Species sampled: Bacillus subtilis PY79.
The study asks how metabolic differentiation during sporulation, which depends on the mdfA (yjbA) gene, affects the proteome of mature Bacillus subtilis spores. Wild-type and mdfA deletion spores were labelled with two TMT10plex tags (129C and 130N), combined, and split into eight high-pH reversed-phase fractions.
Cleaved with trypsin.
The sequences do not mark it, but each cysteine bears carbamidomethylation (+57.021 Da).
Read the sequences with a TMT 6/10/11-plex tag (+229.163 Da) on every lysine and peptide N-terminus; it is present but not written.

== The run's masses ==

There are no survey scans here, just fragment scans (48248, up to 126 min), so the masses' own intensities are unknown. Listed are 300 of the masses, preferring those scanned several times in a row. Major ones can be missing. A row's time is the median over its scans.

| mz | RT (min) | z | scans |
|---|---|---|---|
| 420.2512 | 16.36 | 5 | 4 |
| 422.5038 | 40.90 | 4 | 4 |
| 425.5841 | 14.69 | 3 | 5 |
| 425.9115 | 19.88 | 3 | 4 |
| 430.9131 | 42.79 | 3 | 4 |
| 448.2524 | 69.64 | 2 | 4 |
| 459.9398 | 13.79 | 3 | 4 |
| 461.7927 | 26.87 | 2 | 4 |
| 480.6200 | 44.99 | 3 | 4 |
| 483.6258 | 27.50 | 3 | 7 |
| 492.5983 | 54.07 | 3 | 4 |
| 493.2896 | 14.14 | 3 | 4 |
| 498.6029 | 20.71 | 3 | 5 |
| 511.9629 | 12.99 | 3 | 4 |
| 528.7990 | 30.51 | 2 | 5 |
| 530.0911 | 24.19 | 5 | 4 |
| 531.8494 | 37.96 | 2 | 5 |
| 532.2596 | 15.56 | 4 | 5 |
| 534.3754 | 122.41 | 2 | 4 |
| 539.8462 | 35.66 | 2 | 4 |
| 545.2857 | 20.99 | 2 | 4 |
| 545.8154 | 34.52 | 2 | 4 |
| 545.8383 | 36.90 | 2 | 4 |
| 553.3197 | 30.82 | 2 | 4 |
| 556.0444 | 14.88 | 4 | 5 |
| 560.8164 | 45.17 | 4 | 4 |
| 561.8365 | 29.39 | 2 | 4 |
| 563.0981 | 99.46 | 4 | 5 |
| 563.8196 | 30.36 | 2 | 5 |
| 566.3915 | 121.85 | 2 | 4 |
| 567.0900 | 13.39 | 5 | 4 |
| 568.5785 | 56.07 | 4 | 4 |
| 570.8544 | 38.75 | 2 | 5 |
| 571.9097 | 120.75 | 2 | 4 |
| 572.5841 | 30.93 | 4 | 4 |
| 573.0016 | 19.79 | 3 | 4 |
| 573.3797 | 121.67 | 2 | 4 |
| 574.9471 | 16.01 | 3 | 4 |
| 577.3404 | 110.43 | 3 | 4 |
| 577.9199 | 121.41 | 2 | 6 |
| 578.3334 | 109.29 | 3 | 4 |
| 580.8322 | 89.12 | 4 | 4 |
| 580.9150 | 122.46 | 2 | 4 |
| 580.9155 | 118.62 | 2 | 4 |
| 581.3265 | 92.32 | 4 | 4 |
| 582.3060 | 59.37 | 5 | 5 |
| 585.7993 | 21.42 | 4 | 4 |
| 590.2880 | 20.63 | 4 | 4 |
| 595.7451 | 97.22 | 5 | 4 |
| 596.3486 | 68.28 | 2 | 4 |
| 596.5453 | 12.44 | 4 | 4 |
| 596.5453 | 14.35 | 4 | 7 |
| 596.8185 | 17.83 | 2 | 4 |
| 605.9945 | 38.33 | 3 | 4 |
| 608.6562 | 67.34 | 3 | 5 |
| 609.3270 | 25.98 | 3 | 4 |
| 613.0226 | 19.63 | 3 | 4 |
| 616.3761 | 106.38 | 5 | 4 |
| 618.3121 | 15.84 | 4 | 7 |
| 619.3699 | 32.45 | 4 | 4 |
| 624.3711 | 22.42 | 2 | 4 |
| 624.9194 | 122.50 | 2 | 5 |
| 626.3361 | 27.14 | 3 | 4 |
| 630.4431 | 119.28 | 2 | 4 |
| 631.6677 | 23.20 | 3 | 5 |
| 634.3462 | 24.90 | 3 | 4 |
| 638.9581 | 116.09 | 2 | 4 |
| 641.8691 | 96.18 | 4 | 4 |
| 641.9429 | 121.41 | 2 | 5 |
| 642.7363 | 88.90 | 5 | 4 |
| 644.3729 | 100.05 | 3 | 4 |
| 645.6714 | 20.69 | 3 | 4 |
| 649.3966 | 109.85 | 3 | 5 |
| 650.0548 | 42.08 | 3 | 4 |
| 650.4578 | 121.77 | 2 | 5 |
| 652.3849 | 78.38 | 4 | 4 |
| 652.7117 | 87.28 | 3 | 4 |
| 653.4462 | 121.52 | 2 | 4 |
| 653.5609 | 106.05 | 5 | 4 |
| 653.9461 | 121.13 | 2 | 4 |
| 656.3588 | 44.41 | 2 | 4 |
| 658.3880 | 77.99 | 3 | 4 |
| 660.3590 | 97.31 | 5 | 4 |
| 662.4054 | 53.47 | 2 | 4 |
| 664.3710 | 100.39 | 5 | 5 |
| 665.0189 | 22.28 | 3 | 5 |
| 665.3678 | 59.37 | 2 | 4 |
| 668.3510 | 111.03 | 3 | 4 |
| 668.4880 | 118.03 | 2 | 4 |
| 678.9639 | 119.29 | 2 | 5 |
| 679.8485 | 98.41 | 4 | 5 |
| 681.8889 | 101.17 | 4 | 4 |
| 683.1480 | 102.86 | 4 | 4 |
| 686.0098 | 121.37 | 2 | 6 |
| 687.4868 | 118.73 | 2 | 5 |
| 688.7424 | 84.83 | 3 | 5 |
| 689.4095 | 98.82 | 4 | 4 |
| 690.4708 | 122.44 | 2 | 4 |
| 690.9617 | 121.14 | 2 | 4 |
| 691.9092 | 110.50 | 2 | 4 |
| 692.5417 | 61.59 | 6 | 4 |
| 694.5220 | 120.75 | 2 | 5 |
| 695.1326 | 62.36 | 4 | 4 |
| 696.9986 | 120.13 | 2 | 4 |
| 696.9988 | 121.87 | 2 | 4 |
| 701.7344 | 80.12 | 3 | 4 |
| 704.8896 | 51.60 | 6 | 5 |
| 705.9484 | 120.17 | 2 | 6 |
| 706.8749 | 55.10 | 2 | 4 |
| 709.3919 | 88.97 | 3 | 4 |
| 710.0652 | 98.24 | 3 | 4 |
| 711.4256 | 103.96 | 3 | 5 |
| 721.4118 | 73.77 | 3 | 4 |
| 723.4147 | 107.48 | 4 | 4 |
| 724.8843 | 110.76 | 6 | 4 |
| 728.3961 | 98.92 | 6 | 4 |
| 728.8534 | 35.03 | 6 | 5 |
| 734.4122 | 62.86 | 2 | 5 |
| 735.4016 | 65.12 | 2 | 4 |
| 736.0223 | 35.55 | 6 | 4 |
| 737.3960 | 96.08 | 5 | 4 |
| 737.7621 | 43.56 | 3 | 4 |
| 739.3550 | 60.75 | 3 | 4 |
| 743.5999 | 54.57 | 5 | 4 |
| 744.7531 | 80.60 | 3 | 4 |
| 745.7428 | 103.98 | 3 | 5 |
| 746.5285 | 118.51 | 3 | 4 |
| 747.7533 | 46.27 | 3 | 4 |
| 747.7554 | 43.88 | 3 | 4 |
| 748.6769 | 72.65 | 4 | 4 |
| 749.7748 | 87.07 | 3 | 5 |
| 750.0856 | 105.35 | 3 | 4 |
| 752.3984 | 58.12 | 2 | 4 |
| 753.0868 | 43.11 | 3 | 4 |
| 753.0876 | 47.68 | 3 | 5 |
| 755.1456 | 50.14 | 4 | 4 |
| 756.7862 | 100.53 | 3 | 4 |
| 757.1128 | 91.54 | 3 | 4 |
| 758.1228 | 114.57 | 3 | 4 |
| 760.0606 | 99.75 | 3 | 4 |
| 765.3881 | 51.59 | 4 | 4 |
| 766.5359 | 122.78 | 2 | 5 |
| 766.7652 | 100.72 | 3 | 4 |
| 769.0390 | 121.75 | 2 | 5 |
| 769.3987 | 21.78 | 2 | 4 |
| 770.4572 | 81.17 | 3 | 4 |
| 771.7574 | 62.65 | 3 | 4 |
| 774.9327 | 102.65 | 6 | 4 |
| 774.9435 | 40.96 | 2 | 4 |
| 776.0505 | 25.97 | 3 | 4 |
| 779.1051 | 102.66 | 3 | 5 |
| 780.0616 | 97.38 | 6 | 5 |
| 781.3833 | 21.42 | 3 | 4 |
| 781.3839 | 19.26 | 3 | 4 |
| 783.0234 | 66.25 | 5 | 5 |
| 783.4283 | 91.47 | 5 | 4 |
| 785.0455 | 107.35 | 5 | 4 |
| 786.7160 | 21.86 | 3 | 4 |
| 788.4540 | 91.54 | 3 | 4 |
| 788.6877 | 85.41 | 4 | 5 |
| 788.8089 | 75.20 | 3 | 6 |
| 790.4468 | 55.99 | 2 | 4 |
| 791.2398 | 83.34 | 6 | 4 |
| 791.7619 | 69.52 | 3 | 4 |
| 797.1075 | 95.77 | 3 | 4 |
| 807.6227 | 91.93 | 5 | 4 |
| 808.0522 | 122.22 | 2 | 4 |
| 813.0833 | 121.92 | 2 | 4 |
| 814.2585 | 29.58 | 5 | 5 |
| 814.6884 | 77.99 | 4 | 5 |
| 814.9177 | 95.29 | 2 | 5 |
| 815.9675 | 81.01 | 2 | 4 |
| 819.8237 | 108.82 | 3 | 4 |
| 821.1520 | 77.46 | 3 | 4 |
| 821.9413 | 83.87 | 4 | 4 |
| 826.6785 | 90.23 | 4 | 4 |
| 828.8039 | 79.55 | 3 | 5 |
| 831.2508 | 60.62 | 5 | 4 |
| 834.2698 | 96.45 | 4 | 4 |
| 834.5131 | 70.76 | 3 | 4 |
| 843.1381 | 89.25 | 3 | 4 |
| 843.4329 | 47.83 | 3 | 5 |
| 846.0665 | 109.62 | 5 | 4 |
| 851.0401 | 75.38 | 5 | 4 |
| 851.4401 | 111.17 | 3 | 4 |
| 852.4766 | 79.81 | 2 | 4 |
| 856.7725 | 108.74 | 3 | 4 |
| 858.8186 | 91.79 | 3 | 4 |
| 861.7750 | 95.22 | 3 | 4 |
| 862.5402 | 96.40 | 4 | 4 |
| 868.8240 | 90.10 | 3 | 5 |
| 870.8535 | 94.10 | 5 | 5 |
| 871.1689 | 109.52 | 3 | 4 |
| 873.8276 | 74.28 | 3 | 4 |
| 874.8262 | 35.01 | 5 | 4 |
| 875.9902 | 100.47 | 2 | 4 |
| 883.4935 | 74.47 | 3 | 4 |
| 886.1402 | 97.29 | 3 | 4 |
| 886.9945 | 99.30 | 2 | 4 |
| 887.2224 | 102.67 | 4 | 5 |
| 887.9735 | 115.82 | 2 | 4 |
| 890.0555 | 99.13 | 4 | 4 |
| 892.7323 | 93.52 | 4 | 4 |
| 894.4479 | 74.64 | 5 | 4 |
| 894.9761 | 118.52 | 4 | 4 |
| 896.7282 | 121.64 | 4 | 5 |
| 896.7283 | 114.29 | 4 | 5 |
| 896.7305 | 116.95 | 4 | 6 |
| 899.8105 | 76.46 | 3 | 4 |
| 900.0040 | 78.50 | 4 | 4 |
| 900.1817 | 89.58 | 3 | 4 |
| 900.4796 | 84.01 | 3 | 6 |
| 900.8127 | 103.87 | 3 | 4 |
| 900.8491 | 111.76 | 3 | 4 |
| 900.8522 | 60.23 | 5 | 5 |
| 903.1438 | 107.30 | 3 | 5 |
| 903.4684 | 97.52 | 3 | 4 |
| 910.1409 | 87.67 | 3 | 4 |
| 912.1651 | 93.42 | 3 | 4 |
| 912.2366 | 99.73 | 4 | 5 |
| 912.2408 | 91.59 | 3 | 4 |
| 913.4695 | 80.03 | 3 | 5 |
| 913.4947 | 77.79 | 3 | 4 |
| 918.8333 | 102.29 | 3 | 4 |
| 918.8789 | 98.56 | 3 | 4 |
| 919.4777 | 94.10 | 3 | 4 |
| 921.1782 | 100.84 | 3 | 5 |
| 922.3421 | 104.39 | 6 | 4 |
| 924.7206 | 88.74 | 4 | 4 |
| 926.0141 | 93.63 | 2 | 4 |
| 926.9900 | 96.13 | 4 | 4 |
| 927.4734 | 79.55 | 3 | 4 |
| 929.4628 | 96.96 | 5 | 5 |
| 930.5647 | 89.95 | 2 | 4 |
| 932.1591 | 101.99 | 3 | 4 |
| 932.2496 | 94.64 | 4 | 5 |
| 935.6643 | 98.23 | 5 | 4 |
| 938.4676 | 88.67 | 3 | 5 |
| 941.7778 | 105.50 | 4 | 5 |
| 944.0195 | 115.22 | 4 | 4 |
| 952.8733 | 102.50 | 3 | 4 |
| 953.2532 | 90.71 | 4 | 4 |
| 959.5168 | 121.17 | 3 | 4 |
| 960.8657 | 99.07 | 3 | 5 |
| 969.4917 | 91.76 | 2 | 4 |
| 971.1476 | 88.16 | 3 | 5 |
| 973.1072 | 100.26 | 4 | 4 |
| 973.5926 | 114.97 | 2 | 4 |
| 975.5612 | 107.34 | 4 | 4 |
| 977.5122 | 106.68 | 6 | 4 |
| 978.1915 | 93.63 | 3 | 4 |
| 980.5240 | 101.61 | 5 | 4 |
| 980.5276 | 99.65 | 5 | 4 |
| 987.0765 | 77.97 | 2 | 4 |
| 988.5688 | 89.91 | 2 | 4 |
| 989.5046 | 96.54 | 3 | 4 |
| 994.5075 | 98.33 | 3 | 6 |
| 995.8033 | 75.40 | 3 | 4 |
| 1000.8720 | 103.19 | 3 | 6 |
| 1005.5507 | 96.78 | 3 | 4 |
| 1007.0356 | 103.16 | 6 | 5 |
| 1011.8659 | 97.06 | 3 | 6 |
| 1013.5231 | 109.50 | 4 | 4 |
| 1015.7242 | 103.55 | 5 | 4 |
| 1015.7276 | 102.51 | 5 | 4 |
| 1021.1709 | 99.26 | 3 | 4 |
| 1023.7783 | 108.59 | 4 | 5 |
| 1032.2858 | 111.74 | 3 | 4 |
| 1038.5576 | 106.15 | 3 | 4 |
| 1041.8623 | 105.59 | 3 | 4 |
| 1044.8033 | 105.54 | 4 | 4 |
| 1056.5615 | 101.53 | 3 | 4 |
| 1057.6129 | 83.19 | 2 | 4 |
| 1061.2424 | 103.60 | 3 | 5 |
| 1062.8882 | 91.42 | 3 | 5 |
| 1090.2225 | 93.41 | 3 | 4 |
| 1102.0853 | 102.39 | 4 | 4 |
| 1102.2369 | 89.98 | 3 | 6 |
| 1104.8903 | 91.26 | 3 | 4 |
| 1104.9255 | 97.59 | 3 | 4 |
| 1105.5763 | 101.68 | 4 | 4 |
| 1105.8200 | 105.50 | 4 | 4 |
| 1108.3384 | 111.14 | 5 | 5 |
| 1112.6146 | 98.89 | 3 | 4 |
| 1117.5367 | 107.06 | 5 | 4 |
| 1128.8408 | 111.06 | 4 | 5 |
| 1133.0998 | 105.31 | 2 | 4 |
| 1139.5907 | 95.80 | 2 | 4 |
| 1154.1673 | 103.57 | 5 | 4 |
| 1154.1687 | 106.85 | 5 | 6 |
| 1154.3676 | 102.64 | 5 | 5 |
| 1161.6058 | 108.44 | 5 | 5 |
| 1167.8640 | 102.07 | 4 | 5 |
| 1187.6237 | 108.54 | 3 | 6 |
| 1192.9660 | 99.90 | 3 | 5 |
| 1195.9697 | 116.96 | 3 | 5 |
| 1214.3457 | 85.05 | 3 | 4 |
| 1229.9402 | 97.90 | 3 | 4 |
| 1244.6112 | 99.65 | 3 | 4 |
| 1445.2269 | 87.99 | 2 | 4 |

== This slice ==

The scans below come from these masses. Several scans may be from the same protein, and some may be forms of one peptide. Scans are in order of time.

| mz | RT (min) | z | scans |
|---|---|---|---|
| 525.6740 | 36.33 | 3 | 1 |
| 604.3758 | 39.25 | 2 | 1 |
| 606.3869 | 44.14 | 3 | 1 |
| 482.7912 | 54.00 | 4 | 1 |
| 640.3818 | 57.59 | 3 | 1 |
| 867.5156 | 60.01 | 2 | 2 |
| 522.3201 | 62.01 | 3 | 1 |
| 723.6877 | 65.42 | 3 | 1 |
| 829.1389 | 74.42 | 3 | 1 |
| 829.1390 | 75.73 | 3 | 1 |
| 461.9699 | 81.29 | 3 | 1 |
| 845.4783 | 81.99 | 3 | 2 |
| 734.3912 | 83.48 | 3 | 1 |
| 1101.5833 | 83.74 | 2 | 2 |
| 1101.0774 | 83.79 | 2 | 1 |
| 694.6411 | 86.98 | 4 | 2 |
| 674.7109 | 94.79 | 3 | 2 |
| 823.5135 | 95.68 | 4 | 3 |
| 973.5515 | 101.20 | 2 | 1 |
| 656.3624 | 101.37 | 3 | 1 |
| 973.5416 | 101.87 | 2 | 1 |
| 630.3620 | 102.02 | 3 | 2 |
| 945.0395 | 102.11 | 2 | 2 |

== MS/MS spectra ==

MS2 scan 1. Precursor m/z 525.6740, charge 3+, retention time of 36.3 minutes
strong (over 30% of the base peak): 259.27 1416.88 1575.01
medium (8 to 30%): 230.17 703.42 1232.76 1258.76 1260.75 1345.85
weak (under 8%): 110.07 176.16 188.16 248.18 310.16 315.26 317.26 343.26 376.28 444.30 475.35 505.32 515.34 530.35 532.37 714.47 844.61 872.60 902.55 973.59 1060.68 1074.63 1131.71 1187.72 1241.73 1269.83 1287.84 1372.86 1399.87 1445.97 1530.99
Best candidate: LTAKPTKE (confidence 99%)
Fragment assignments: {"p": 1575.01, "y4": 703.42, "tag ion": 230.17, "y7": 1232.76, "b4": 872.60, "y6": 1131.71, "a1": 315.26, "b1": 343.26, "a4": 844.61, "b2": 444.30, "b3": 515.34, "y5": 1060.68, "y2": 505.32}

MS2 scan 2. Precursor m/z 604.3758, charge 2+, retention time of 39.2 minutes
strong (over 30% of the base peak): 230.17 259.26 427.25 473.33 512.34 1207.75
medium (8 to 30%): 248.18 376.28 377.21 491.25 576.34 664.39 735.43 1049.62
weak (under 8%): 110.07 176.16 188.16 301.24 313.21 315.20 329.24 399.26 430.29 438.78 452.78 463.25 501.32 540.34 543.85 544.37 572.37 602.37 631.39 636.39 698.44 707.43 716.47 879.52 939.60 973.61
Best candidate: VTAYAPK (confidence 99%)
Fragment assignments: {"y2": 473.33, "tag ion": 230.17, "p": 1207.75, "y1": 376.28, "b4": 664.39, "b5": 735.43, "a1": 301.24, "b1": 329.24, "y6": 879.52, "b3": 501.32, "y3": 544.37, "b2": 430.29, "y4": 707.43, "a4": 636.39}

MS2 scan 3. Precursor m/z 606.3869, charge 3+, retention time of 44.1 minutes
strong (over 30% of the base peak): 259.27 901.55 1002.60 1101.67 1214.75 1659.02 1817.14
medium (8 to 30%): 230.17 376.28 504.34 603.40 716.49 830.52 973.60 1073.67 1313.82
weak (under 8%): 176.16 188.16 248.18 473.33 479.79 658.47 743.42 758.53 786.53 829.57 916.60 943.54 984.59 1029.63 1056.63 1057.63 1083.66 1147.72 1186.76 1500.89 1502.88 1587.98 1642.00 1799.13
Best candidate: AKGADTVLVQK (confidence 99%)
Fragment assignments: {"b5": 901.55, "b6": 1002.60, "b7": 1101.67, "p": 1817.14, "b8": 1214.75, "tag ion": 230.17, "a7": 1073.67, "y2": 504.34, "y3": 603.40, "y1": 376.28, "y4": 716.49, "b9": 1313.82, "y6": 916.60, "b6-H2O": 984.59, "b7-H2O": 1083.66, "a8": 1186.76, "a4": 758.53, "b4": 786.53, "b2": 658.47}

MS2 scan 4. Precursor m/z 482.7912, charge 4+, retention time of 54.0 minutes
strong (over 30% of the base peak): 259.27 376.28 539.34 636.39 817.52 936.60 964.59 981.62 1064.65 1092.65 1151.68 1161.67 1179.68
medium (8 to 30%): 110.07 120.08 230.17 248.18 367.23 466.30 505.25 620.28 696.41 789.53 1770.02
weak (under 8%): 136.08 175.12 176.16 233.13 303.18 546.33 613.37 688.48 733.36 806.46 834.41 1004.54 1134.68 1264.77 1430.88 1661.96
Best candidate: KTEFQSIPYK (confidence 99%)
Fragment assignments: {"b5": 1092.65, "y3": 636.39, "b3": 817.52, "b6-H2O": 1161.67, "b4": 964.59, "b6": 1179.68, "y1": 376.28, "a5": 1064.65, "a4": 936.60, "y2": 539.34, "a6": 1151.68, "tag ion": 230.17, "a3": 789.53, "immonium F": 120.08, "immonium Y": 136.08, "b2": 688.48}

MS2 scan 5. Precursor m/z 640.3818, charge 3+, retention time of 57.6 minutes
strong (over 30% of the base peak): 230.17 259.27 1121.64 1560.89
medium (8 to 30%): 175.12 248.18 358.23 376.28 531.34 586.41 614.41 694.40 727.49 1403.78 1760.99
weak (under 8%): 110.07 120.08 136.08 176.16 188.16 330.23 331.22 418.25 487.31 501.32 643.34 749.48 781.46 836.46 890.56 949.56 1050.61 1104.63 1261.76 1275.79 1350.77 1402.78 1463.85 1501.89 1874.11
Best candidate: QPLFTTKPELER via the M+2 peak (confidence 70%)
Fragment assignments: {"tag ion": 230.17, "b1": 358.23, "y1": 175.12, "a1": 330.23, "y5": 643.34, "immonium F": 120.08}

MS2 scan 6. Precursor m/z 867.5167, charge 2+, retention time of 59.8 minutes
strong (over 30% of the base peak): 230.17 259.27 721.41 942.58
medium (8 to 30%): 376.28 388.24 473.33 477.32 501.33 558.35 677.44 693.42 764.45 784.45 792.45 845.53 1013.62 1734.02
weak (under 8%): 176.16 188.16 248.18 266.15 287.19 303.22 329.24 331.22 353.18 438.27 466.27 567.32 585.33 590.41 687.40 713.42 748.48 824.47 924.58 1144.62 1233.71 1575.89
Best candidate: TGLGYAPPASLTK (confidence 99%)
Fragment assignments: {"y7": 942.58, "b5": 721.41, "tag ion": 230.17, "b6": 792.45, "a5": 693.42, "b4": 558.35, "p": 1734.02, "y6": 845.53, "y1": 376.28, "y2": 477.32, "a6": 764.45, "b2": 388.24, "a3": 473.33, "b3": 501.33, "y4": 677.44, "y8": 1013.62, "b1": 331.22, "y3": 590.41, "y7-H2O": 924.58, "y10": 1233.71, "y5": 748.48, "a1": 303.22, "internal PPAS": 353.18, "internal PPASL": 466.27, "internal APP": 266.15, "b10": 1144.62, "internal PPASLT": 567.32}

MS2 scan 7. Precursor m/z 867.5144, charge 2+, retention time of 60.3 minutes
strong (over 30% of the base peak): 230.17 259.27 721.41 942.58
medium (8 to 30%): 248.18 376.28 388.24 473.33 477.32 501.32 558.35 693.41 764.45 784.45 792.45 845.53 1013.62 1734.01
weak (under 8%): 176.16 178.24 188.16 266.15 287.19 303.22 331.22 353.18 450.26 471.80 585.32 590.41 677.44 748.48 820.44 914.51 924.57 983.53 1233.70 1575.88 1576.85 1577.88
The same precursor as scan 6. Recurring here: that scan's y2, y3, y4, y5, y6, y7, y8 and y10.
Best candidate: TGLGYAPPASLTK (confidence 99%)
Fragment assignments: {"y7": 942.58, "b5": 721.41, "tag ion": 230.17, "b6": 792.45, "a5": 693.41, "b4": 558.35, "p": 1734.01, "y6": 845.53, "y1": 376.28, "y2": 477.32, "b2": 388.24, "a3": 473.33, "b3": 501.32, "a6": 764.45, "y8": 1013.62, "y4": 677.44, "y3": 590.41, "b1": 331.22, "y5": 748.48, "y10": 1233.70, "y7-H2O": 924.57, "internal APP": 266.15, "a1": 303.22, "y7 2+": 471.80, "internal PPAS": 353.18}

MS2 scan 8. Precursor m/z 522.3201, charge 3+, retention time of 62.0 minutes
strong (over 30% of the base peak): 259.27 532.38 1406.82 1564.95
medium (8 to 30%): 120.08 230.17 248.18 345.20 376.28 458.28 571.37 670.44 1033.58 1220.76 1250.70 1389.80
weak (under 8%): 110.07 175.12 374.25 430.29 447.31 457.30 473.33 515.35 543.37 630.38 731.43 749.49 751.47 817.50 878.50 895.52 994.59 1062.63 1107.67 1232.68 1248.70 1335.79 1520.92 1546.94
Best candidate: DLIVFTDKR (confidence 99%)
Fragment assignments: {"p": 1564.95, "y2": 532.38, "b3": 571.37, "b4": 670.44, "b2": 458.28, "b7": 1033.58, "tag ion": 230.17, "y8": 1220.76, "b1": 345.20, "immonium F": 120.08, "y6": 994.59, "y1": 175.12, "y5": 895.52, "b5": 817.50, "y7": 1107.67, "y3-NH3": 630.38, "y5-NH3": 878.50, "a3": 543.37, "y4-NH3": 731.43, "a2": 430.29, "y2-NH3": 515.35}

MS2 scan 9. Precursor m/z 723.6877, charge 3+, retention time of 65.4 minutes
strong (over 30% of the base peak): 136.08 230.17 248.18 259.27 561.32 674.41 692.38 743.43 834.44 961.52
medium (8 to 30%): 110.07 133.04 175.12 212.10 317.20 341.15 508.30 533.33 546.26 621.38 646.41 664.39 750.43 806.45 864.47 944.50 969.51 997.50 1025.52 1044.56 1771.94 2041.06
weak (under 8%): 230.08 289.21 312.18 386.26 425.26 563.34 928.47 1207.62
Best candidate: SPFICYM[+15.9949]PNELM[+15.9949]IHR (confidence 99%)
Fragment assignments: {"y8-CH4SO": 961.52, "b3": 561.32, "b4": 674.41, "immonium Y": 136.08, "b5": 834.44, "tag ion": 230.17, "b1": 317.20, "immonium H": 110.07, "a4": 646.41, "y1": 175.12, "immonium C(cam)": 133.04, "a5": 806.45, "y8": 1025.52, "a3": 533.33, "b6": 997.50, "y5-CH4SO": 621.38, "y7-CH4SO": 864.47, "a6": 969.51, "y6-CH4SO": 750.43, "y4-CH4SO": 508.30, "internal PNE": 341.15, "internal PN": 212.10, "y3": 425.26, "a2": 386.26, "y2": 312.18, "a1": 289.21, "y7": 928.47}

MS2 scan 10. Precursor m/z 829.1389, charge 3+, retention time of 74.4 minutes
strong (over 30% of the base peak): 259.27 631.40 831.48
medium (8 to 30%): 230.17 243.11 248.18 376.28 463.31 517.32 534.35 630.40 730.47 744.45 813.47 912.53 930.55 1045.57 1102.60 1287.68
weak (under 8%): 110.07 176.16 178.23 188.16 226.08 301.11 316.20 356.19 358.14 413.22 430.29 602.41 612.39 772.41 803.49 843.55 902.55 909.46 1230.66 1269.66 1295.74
Best candidate: SLSINSVN[+0.9840]GQGLNQIVPASK (confidence 99%)
Fragment assignments: {"y4": 631.40, "b6": 831.48, "y5": 730.47, "tag ion": 230.17, "b7": 930.55, "b5": 744.45, "y2": 463.31, "b6-H2O": 813.47, "b3": 517.32, "y1": 376.28, "b11": 1287.68, "b7-H2O": 912.53, "b4": 630.40, "b8": 1045.57, "y3": 534.35, "b9": 1102.60, "internal NQ": 243.11, "b2": 430.29, "a7": 902.55, "b10": 1230.66, "a6": 803.49, "b11-H2O": 1269.66, "internal LNQ": 356.19, "y4 2+": 316.20, "y6": 843.55, "b4-H2O": 612.39, "a4": 602.41, "internal N[+0.9840]GQ": 301.11, "internal N[+0.9840]GQG": 358.14, "internal QGLN": 413.22}

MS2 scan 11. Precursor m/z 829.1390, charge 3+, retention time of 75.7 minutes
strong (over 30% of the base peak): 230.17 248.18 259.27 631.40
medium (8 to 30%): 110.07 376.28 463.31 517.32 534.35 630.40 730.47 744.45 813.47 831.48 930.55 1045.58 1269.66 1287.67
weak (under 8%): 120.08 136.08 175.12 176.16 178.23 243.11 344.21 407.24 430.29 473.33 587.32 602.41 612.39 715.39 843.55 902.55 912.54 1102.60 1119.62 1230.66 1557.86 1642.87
The same precursor as scan 10. Shared peaks include that scan's b10, b11, y1, y2, y3, y4, y5 and y6.
Best candidate: SLSINSVN[+0.9840]GQGLNQIVPASK (confidence 99%)
Fragment assignments: {"y4": 631.40, "tag ion": 230.17, "y5": 730.47, "b8": 1045.58, "b11": 1287.67, "b6": 831.48, "y1": 376.28, "b5": 744.45, "y2": 463.31, "b7": 930.55, "b4": 630.40, "b3": 517.32, "b6-H2O": 813.47, "b11-H2O": 1269.66, "y3": 534.35, "b9": 1102.60, "internal NQ": 243.11, "b10": 1230.66, "b7-H2O": 912.54, "y6": 843.55, "b2": 430.29, "a4": 602.41, "a7": 902.55, "b14": 1642.87, "b4-H2O": 612.39}

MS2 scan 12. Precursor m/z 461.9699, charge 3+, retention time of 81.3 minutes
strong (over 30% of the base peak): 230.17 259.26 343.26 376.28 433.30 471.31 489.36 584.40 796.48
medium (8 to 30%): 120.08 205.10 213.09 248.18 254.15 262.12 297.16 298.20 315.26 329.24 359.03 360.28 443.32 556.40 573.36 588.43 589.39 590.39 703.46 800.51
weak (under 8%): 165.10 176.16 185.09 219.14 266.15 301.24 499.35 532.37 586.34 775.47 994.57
Best candidate: IQIPDVLK (confidence 99%)
Fragment assignments: {"b2": 471.31, "y1": 376.28, "tag ion": 230.17, "y2": 489.36, "b5": 796.48, "b1": 343.26, "b3": 584.40, "internal PD": 213.09, "y3": 588.43, "y4": 703.46, "a3": 556.40, "a1": 315.26, "y5": 800.51, "a2": 443.32, "internal PD-CO": 185.09}

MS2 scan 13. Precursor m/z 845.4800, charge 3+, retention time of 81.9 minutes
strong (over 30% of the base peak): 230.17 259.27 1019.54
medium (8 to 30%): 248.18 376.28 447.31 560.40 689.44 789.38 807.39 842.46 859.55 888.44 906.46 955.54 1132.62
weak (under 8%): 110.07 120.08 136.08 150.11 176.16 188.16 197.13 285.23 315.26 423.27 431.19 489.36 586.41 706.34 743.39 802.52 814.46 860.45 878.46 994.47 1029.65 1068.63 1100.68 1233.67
Best candidate: M[+15.9949]TNNTVLITGGSAGIGLELAK (confidence 99%)
Fragment assignments: {"b7": 1019.54, "tag ion": 230.17, "b6": 906.46, "y1": 376.28, "b5": 807.39, "b5-H2O": 789.38, "y6": 859.55, "y2": 447.31, "b6-H2O": 888.44, "b7-CH4SO": 955.54, "y3": 560.40, "y4": 689.44, "b6-CH4SO": 842.46, "b8": 1132.62, "y8": 1029.65, "b8-CH4SO": 1068.63, "b5-CH4SO": 743.39, "y5": 802.52, "b4": 706.34, "a6": 878.46, "y9": 1100.68, "b9": 1233.67, "internal TNNT": 431.19}

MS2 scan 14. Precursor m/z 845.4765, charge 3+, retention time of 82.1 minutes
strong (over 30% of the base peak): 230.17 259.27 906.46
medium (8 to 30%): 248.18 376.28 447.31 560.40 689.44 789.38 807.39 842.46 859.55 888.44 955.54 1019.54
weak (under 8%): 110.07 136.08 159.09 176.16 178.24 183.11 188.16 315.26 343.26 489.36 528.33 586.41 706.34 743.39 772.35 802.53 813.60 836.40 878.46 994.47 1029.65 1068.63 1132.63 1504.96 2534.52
Same precursor as scan 13 and at about the same time. Shared peaks include that scan's b8, y1, y2, y3, y4, y5, y6 and y8.
Best candidate: M[+15.9949]TNNTVLITGGSAGIGLELAK (confidence 99%)
Fragment assignments: {"tag ion": 230.17, "b6": 906.46, "y1": 376.28, "b5": 807.39, "b7": 1019.54, "b5-H2O": 789.38, "y6": 859.55, "y2": 447.31, "b6-H2O": 888.44, "y3": 560.40, "b7-CH4SO": 955.54, "y4": 689.44, "b6-CH4SO": 842.46, "y8": 1029.65, "b8": 1132.63, "y5": 802.53, "b5-CH4SO": 743.39, "b8-CH4SO": 1068.63, "b4": 706.34, "a6": 878.46}

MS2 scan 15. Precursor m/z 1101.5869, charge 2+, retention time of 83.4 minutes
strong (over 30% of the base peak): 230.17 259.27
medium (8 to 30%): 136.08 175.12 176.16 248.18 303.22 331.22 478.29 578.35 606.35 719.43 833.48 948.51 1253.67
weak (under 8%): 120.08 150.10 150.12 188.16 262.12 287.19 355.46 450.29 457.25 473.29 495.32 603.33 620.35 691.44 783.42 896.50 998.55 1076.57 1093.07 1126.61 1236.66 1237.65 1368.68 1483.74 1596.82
Best candidate: TFQLNDQQTLYFGGLAR via the M+1 peak (confidence 99%)
Fragment assignments: {"tag ion": 230.17, "b3": 606.35, "b1": 331.22, "b6": 948.51, "b2": 478.29, "y11": 1253.67, "y1": 175.12, "a1": 303.22, "a3": 578.35, "b4": 719.43, "immonium Y": 136.08, "b5": 833.48, "a2": 450.29, "y7": 783.42, "y8": 896.50, "y5": 473.29, "immonium F": 120.08, "y6": 620.35, "a4": 691.44, "y6-NH3": 603.33, "internal FGG": 262.12, "b7": 1076.57}

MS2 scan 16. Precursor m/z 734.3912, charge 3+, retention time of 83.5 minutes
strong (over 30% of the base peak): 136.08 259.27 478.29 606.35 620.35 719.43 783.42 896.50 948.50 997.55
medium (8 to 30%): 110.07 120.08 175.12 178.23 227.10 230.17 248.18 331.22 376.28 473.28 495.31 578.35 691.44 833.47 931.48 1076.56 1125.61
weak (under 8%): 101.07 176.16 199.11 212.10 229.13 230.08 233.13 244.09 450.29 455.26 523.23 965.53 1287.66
Best candidate: TFQLNDQQTLYFGGLAR (confidence 99%)
Fragment assignments: {"b3": 606.35, "y7": 783.42, "b6": 948.50, "y9": 997.55, "y6": 620.35, "b4": 719.43, "immonium Y": 136.08, "b2": 478.29, "y8": 896.50, "y5": 473.28, "tag ion": 230.17, "b5": 833.47, "y1": 175.12, "b1": 331.22, "a3": 578.35, "b7": 1076.56, "y10": 1125.61, "immonium F": 120.08, "b6-NH3": 931.48, "a4": 691.44, "b9-H2O": 1287.66, "immonium Q": 101.07, "a2": 450.29, "internal ND": 230.08, "y2-NH3": 229.13, "internal DQ": 244.09}

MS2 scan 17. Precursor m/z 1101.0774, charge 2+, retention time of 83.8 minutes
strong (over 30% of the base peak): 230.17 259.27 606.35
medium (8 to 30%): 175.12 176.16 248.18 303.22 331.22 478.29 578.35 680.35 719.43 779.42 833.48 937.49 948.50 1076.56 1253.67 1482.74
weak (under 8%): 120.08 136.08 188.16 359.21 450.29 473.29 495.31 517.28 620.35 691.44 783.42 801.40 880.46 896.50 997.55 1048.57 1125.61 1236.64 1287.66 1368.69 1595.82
Same neutral mass as scan 16, at another charge and at about the same time. Shared peaks include scan 16's b7, y1, y5, y6, y7, y8, y9 and y10.
Best candidate: TFQLNDQQTLYFGGLAR (confidence 99%)
Fragment assignments: {"tag ion": 230.17, "b3": 606.35, "y11": 1253.67, "b1": 331.22, "b6": 948.50, "b2": 478.29, "y1": 175.12, "a3": 578.35, "a1": 303.22, "b4": 719.43, "b5": 833.48, "y13": 1482.74, "b7": 1076.56, "a2": 450.29, "y6": 620.35, "y7": 783.42, "y11-NH3": 1236.64, "y12": 1368.69, "b9-H2O": 1287.66, "immonium Y": 136.08, "y9": 997.55, "y5": 473.29, "y14": 1595.82, "y10": 1125.61, "y8": 896.50, "immonium F": 120.08, "a4": 691.44}

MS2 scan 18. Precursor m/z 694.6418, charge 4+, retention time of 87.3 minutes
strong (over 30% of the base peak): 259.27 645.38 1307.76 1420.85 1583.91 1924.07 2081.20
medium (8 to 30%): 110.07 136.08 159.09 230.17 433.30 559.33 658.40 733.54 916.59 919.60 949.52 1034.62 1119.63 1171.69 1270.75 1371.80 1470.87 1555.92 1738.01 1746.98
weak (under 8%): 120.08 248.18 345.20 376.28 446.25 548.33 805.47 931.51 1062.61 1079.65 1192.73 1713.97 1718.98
Best candidate: TDIVFSGLGWVTVHDADKK (confidence 90%)
Fragment assignments: {"y6": 1171.69, "immonium H": 110.07, "y8": 1371.80, "b4": 658.40, "y5": 1034.62, "tag ion": 230.17, "b9": 1119.63, "b7": 949.52, "y4": 919.60, "y9": 1470.87, "b3": 559.33, "y2": 733.54, "y7": 1270.75, "immonium W": 159.09, "y11": 1713.97, "b2": 446.25, "immonium F": 120.08, "y1": 376.28, "b5": 805.47, "b7-H2O": 931.51, "b8": 1062.61}

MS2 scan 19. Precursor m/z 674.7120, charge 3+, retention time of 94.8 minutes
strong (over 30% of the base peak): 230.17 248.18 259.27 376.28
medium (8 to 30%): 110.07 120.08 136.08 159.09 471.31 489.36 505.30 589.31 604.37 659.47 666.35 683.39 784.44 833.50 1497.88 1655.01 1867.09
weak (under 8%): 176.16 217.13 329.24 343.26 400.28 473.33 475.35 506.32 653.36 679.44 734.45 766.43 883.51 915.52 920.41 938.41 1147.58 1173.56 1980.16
Best candidate: FPDM[+15.9949]DSIGAAIGILK (confidence 90%)
Fragment assignments: {"tag ion": 230.17, "y1": 376.28, "immonium F": 120.08, "y2": 489.36, "y4": 659.47, "b6": 938.41, "b6-H2O": 920.41}

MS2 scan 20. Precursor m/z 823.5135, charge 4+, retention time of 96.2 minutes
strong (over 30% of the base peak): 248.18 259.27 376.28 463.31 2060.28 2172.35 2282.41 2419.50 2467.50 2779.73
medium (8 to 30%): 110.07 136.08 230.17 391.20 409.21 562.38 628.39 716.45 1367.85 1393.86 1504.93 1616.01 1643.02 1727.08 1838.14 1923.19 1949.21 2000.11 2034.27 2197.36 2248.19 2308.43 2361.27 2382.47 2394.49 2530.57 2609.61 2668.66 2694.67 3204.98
Best candidate: none found

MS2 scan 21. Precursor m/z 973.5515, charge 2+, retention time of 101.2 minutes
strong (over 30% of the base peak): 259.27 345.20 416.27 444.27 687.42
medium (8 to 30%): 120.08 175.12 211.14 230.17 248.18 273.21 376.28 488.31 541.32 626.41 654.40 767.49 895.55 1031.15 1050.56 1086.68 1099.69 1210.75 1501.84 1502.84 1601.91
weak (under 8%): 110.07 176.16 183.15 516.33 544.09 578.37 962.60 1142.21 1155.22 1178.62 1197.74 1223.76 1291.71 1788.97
Best candidate: DVPLLQFTDITQIGR via the M+1 peak (confidence 99%)
Fragment assignments: {"b1": 345.20, "y6": 687.42, "b2": 444.27, "a2": 416.27, "y13 13C": 1502.84, "tag ion": 230.17, "b4": 654.40, "b5": 767.49, "y13": 1501.84, "b6": 895.55, "b3": 541.32, "a4": 626.41, "y9": 1050.56, "internal PL": 211.14, "y1": 175.12, "immonium F": 120.08, "internal PL-CO": 183.15, "y10": 1178.62, "y11": 1291.71}

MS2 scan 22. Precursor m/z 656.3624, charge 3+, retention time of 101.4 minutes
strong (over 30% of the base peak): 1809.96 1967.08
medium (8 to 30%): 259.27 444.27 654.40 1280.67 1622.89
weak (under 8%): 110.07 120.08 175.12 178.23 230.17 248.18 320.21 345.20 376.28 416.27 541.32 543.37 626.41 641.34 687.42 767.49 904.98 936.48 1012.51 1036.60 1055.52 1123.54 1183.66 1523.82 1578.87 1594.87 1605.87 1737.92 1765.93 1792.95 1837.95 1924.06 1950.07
Best candidate: DVPLLQFTDITQIGR and a sodium ion in place of a proton (+21.982 Da), position not fixed by the fragments (confidence 90%)
Fragment assignments: {"p": 1967.08, "b9": 1280.67, "b4": 654.40, "b2": 444.27, "y6": 687.42, "tag ion": 230.17, "b1": 345.20, "y13": 1523.82, "immonium F": 120.08, "y1": 175.12, "y14-NH3": 1605.87, "b5": 767.49, "b3": 541.32, "a4": 626.41, "a2": 416.27, "y9-NH3": 1055.52}

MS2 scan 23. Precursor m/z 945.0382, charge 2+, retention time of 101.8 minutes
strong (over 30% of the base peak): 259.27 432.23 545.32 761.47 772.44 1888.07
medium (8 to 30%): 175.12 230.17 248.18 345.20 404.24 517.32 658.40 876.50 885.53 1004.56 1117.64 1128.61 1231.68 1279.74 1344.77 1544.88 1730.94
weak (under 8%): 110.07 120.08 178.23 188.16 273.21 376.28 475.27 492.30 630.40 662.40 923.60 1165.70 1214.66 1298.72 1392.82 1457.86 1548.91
Best candidate: DSIINLQDVAVFGLR (confidence 99%)
Fragment assignments: {"y7": 761.47, "b2": 432.23, "b5": 772.44, "b3": 545.32, "tag ion": 230.17, "b4": 658.40, "a3": 517.32, "b1": 345.20, "y11": 1231.68, "b8": 1128.61, "y12": 1344.77, "b6": 885.53, "y1": 175.12, "a2": 404.24, "y9": 1004.56, "y10": 1117.64, "y8": 876.50, "y4-NH3": 475.27, "y11-NH3": 1214.66, "y6": 662.40, "y4": 492.30, "immonium F": 120.08, "y13": 1457.86, "b10": 1298.72, "a4": 630.40}

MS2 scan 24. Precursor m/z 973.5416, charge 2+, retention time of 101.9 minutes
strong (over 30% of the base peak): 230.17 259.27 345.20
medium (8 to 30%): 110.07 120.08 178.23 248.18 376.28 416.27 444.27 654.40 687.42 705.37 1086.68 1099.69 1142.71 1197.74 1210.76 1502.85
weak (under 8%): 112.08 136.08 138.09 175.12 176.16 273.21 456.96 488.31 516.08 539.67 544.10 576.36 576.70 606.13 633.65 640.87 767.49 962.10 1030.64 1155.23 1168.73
Against scan 22, the neutral mass is about 21.00 Da lighter. The peaks in common include scan 22's b1, b2, b4, b5, y1 and y6.
Best candidate: DVPLLQ[+0.9840]FTDITQIGR (confidence 70%)
Fragment assignments: {"b1": 345.20, "tag ion": 230.17, "b2": 444.27, "y6": 687.42, "a2": 416.27, "immonium F": 120.08, "b4": 654.40, "y1": 175.12, "b5": 767.49}

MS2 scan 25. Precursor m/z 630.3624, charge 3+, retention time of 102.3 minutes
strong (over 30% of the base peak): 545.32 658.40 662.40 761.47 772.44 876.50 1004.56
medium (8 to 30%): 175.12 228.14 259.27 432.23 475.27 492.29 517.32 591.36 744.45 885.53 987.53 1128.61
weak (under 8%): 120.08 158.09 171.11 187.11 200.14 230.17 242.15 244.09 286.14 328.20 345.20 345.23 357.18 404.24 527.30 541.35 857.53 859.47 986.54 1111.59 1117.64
The same neutral mass as scan 23, at another charge and at about the same time. Shared peaks include scan 23's b8, y1, y4, y6, y7, y8, y9 and y10.
Best candidate: DSIINLQDVAVFGLR (confidence 99%)
Fragment assignments: {"b5": 772.44, "b3": 545.32, "b4": 658.40, "y8": 876.50, "y6": 662.40, "y7": 761.47, "y9": 1004.56, "b2": 432.23, "y5": 591.36, "a3": 517.32, "b6": 885.53, "y4": 492.29, "b8": 1128.61, "y9-NH3": 987.53, "y4-NH3": 475.27, "y1": 175.12, "internal IN": 228.14, "y7-NH3": 744.45, "b8-NH3": 1111.59, "y3": 345.23, "y10": 1117.64, "internal IN-CO": 200.14, "tag ion": 230.17, "y3-NH3": 328.20, "internal QD": 244.09, "y9-H2O": 986.54, "b1": 345.20, "internal DVA": 286.14, "b3-H2O": 527.30, "internal LQD": 357.18, "immonium F": 120.08, "y1-NH3": 158.09, "internal VA": 171.11, "a2": 404.24, "y8-NH3": 859.47, "internal LQ": 242.15, "a6": 857.53}

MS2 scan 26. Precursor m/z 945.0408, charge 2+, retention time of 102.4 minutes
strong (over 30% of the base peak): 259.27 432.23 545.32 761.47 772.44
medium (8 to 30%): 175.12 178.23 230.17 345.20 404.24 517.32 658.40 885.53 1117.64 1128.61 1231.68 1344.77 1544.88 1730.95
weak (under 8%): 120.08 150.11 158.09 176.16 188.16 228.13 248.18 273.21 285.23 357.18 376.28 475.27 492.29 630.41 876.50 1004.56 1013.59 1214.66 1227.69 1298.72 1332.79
Same neutral mass as scan 25, in a different charge state and at about the same time. Recurring here: that scan's b6, b8, y1, y4, y7, y8, y9 and y10.
Best candidate: DSIINLQDVAVFGLR (confidence 99%)
Fragment assignments: {"y7": 761.47, "b3": 545.32, "b2": 432.23, "b5": 772.44, "b4": 658.40, "tag ion": 230.17, "b8": 1128.61, "b1": 345.20, "y11": 1231.68, "a3": 517.32, "y12": 1344.77, "y1": 175.12, "a2": 404.24, "y10": 1117.64, "b6": 885.53, "y4-NH3": 475.27, "y9": 1004.56, "y4": 492.29, "y8": 876.50, "b9": 1227.69, "internal IN": 228.13, "y11-NH3": 1214.66, "y1-NH3": 158.09, "immonium F": 120.08, "a4": 630.41, "internal LQD": 357.18, "b7": 1013.59, "b10": 1298.72}

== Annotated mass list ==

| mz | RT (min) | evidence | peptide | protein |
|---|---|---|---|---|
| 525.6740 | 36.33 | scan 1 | LTAKPTKE | ribD |
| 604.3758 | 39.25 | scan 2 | VTAYAPK | yqeH |
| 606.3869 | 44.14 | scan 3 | AKGADTVLVQK | gdpP |
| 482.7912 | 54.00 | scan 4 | KTEFQSIPYK | yjqA |
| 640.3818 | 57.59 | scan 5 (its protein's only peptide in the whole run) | QPLFTTKPELER via the M+2 peak (uncertain) | spoIIAB, if the peptide is right (rests on one peptide) |
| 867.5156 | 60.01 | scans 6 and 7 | TGLGYAPPASLTK | yqeH |
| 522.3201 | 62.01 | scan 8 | DLIVFTDKR | yjqA |
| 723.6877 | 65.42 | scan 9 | SPFICYM[+15.9949]PNELM[+15.9949]IHR | yqeH |
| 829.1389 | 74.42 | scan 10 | SLSINSVN[+0.9840]GQGLNQIVPASK | rbgA |
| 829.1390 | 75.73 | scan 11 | SLSINSVN[+0.9840]GQGLNQIVPASK | rbgA |
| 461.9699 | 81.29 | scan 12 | IQIPDVLK | ribD |
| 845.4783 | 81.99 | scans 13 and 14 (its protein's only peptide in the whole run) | M[+15.9949]TNNTVLITGGSAGIGLELAK | dltE (rests on one peptide) |
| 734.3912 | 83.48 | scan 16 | TFQLNDQQTLYFGGLAR | yqeH |
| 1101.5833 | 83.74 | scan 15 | TFQLNDQQTLYFGGLAR via the M+1 peak | yqeH |
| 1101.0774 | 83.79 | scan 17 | TFQLNDQQTLYFGGLAR | yqeH |
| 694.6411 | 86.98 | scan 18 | TDIVFSGLGWVTVHDADKK | yqeH |
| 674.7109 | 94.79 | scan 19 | FPDM[+15.9949]DSIGAAIGILK | gdpP |
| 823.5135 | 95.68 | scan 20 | unknown | - |
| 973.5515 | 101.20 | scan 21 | DVPLLQFTDITQIGR via the M+1 peak | ribD |
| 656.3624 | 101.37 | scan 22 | DVPLLQFTDITQIGR + a sodium ion in place of a proton (+21.982 Da) (site open) | ribD |
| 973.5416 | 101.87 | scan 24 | DVPLLQ[+0.9840]FTDITQIGR (uncertain) | ribD, if the peptide is right |
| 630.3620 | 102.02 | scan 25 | DSIINLQDVAVFGLR | rbgA |
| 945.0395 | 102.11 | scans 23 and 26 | DSIINLQDVAVFGLR | rbgA |

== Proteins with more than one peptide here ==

- Scans 1, 12, 21 and 22: 3 peptides of Riboflavin biosynthesis protein RibD (ribD, P17618). These scans cover residues 270-277, 336-350 and 354-361 of its 361 residues. Scan 24 may belong here too.
- Scans 2, 6, 7, 9, 15, 16, 17 and 18: 5 peptides of Uncharacterized protein YqeH (yqeH, P54453). These scans cover residues 19-31, 247-263, 272-286 and 330-355 of its 366 residues.
- Scans 3 and 19: 2 peptides of Cyclic-di-AMP phosphodiesterase GdpP (gdpP, P37484). These scans cover residues 347-361 and 520-530 of its 659 residues.
- Scans 4 and 8: 2 peptides of Uncharacterized protein YjqA (yjqA, O34593). These scans cover residues 42-50 and 63-72 of its 125 residues.
- Scans 10, 11, 23, 25 and 26: 2 peptides of Ribosome biogenesis GTPase A (rbgA, O31743). These scans cover residues 82-101 and 197-211 of its 282 residues.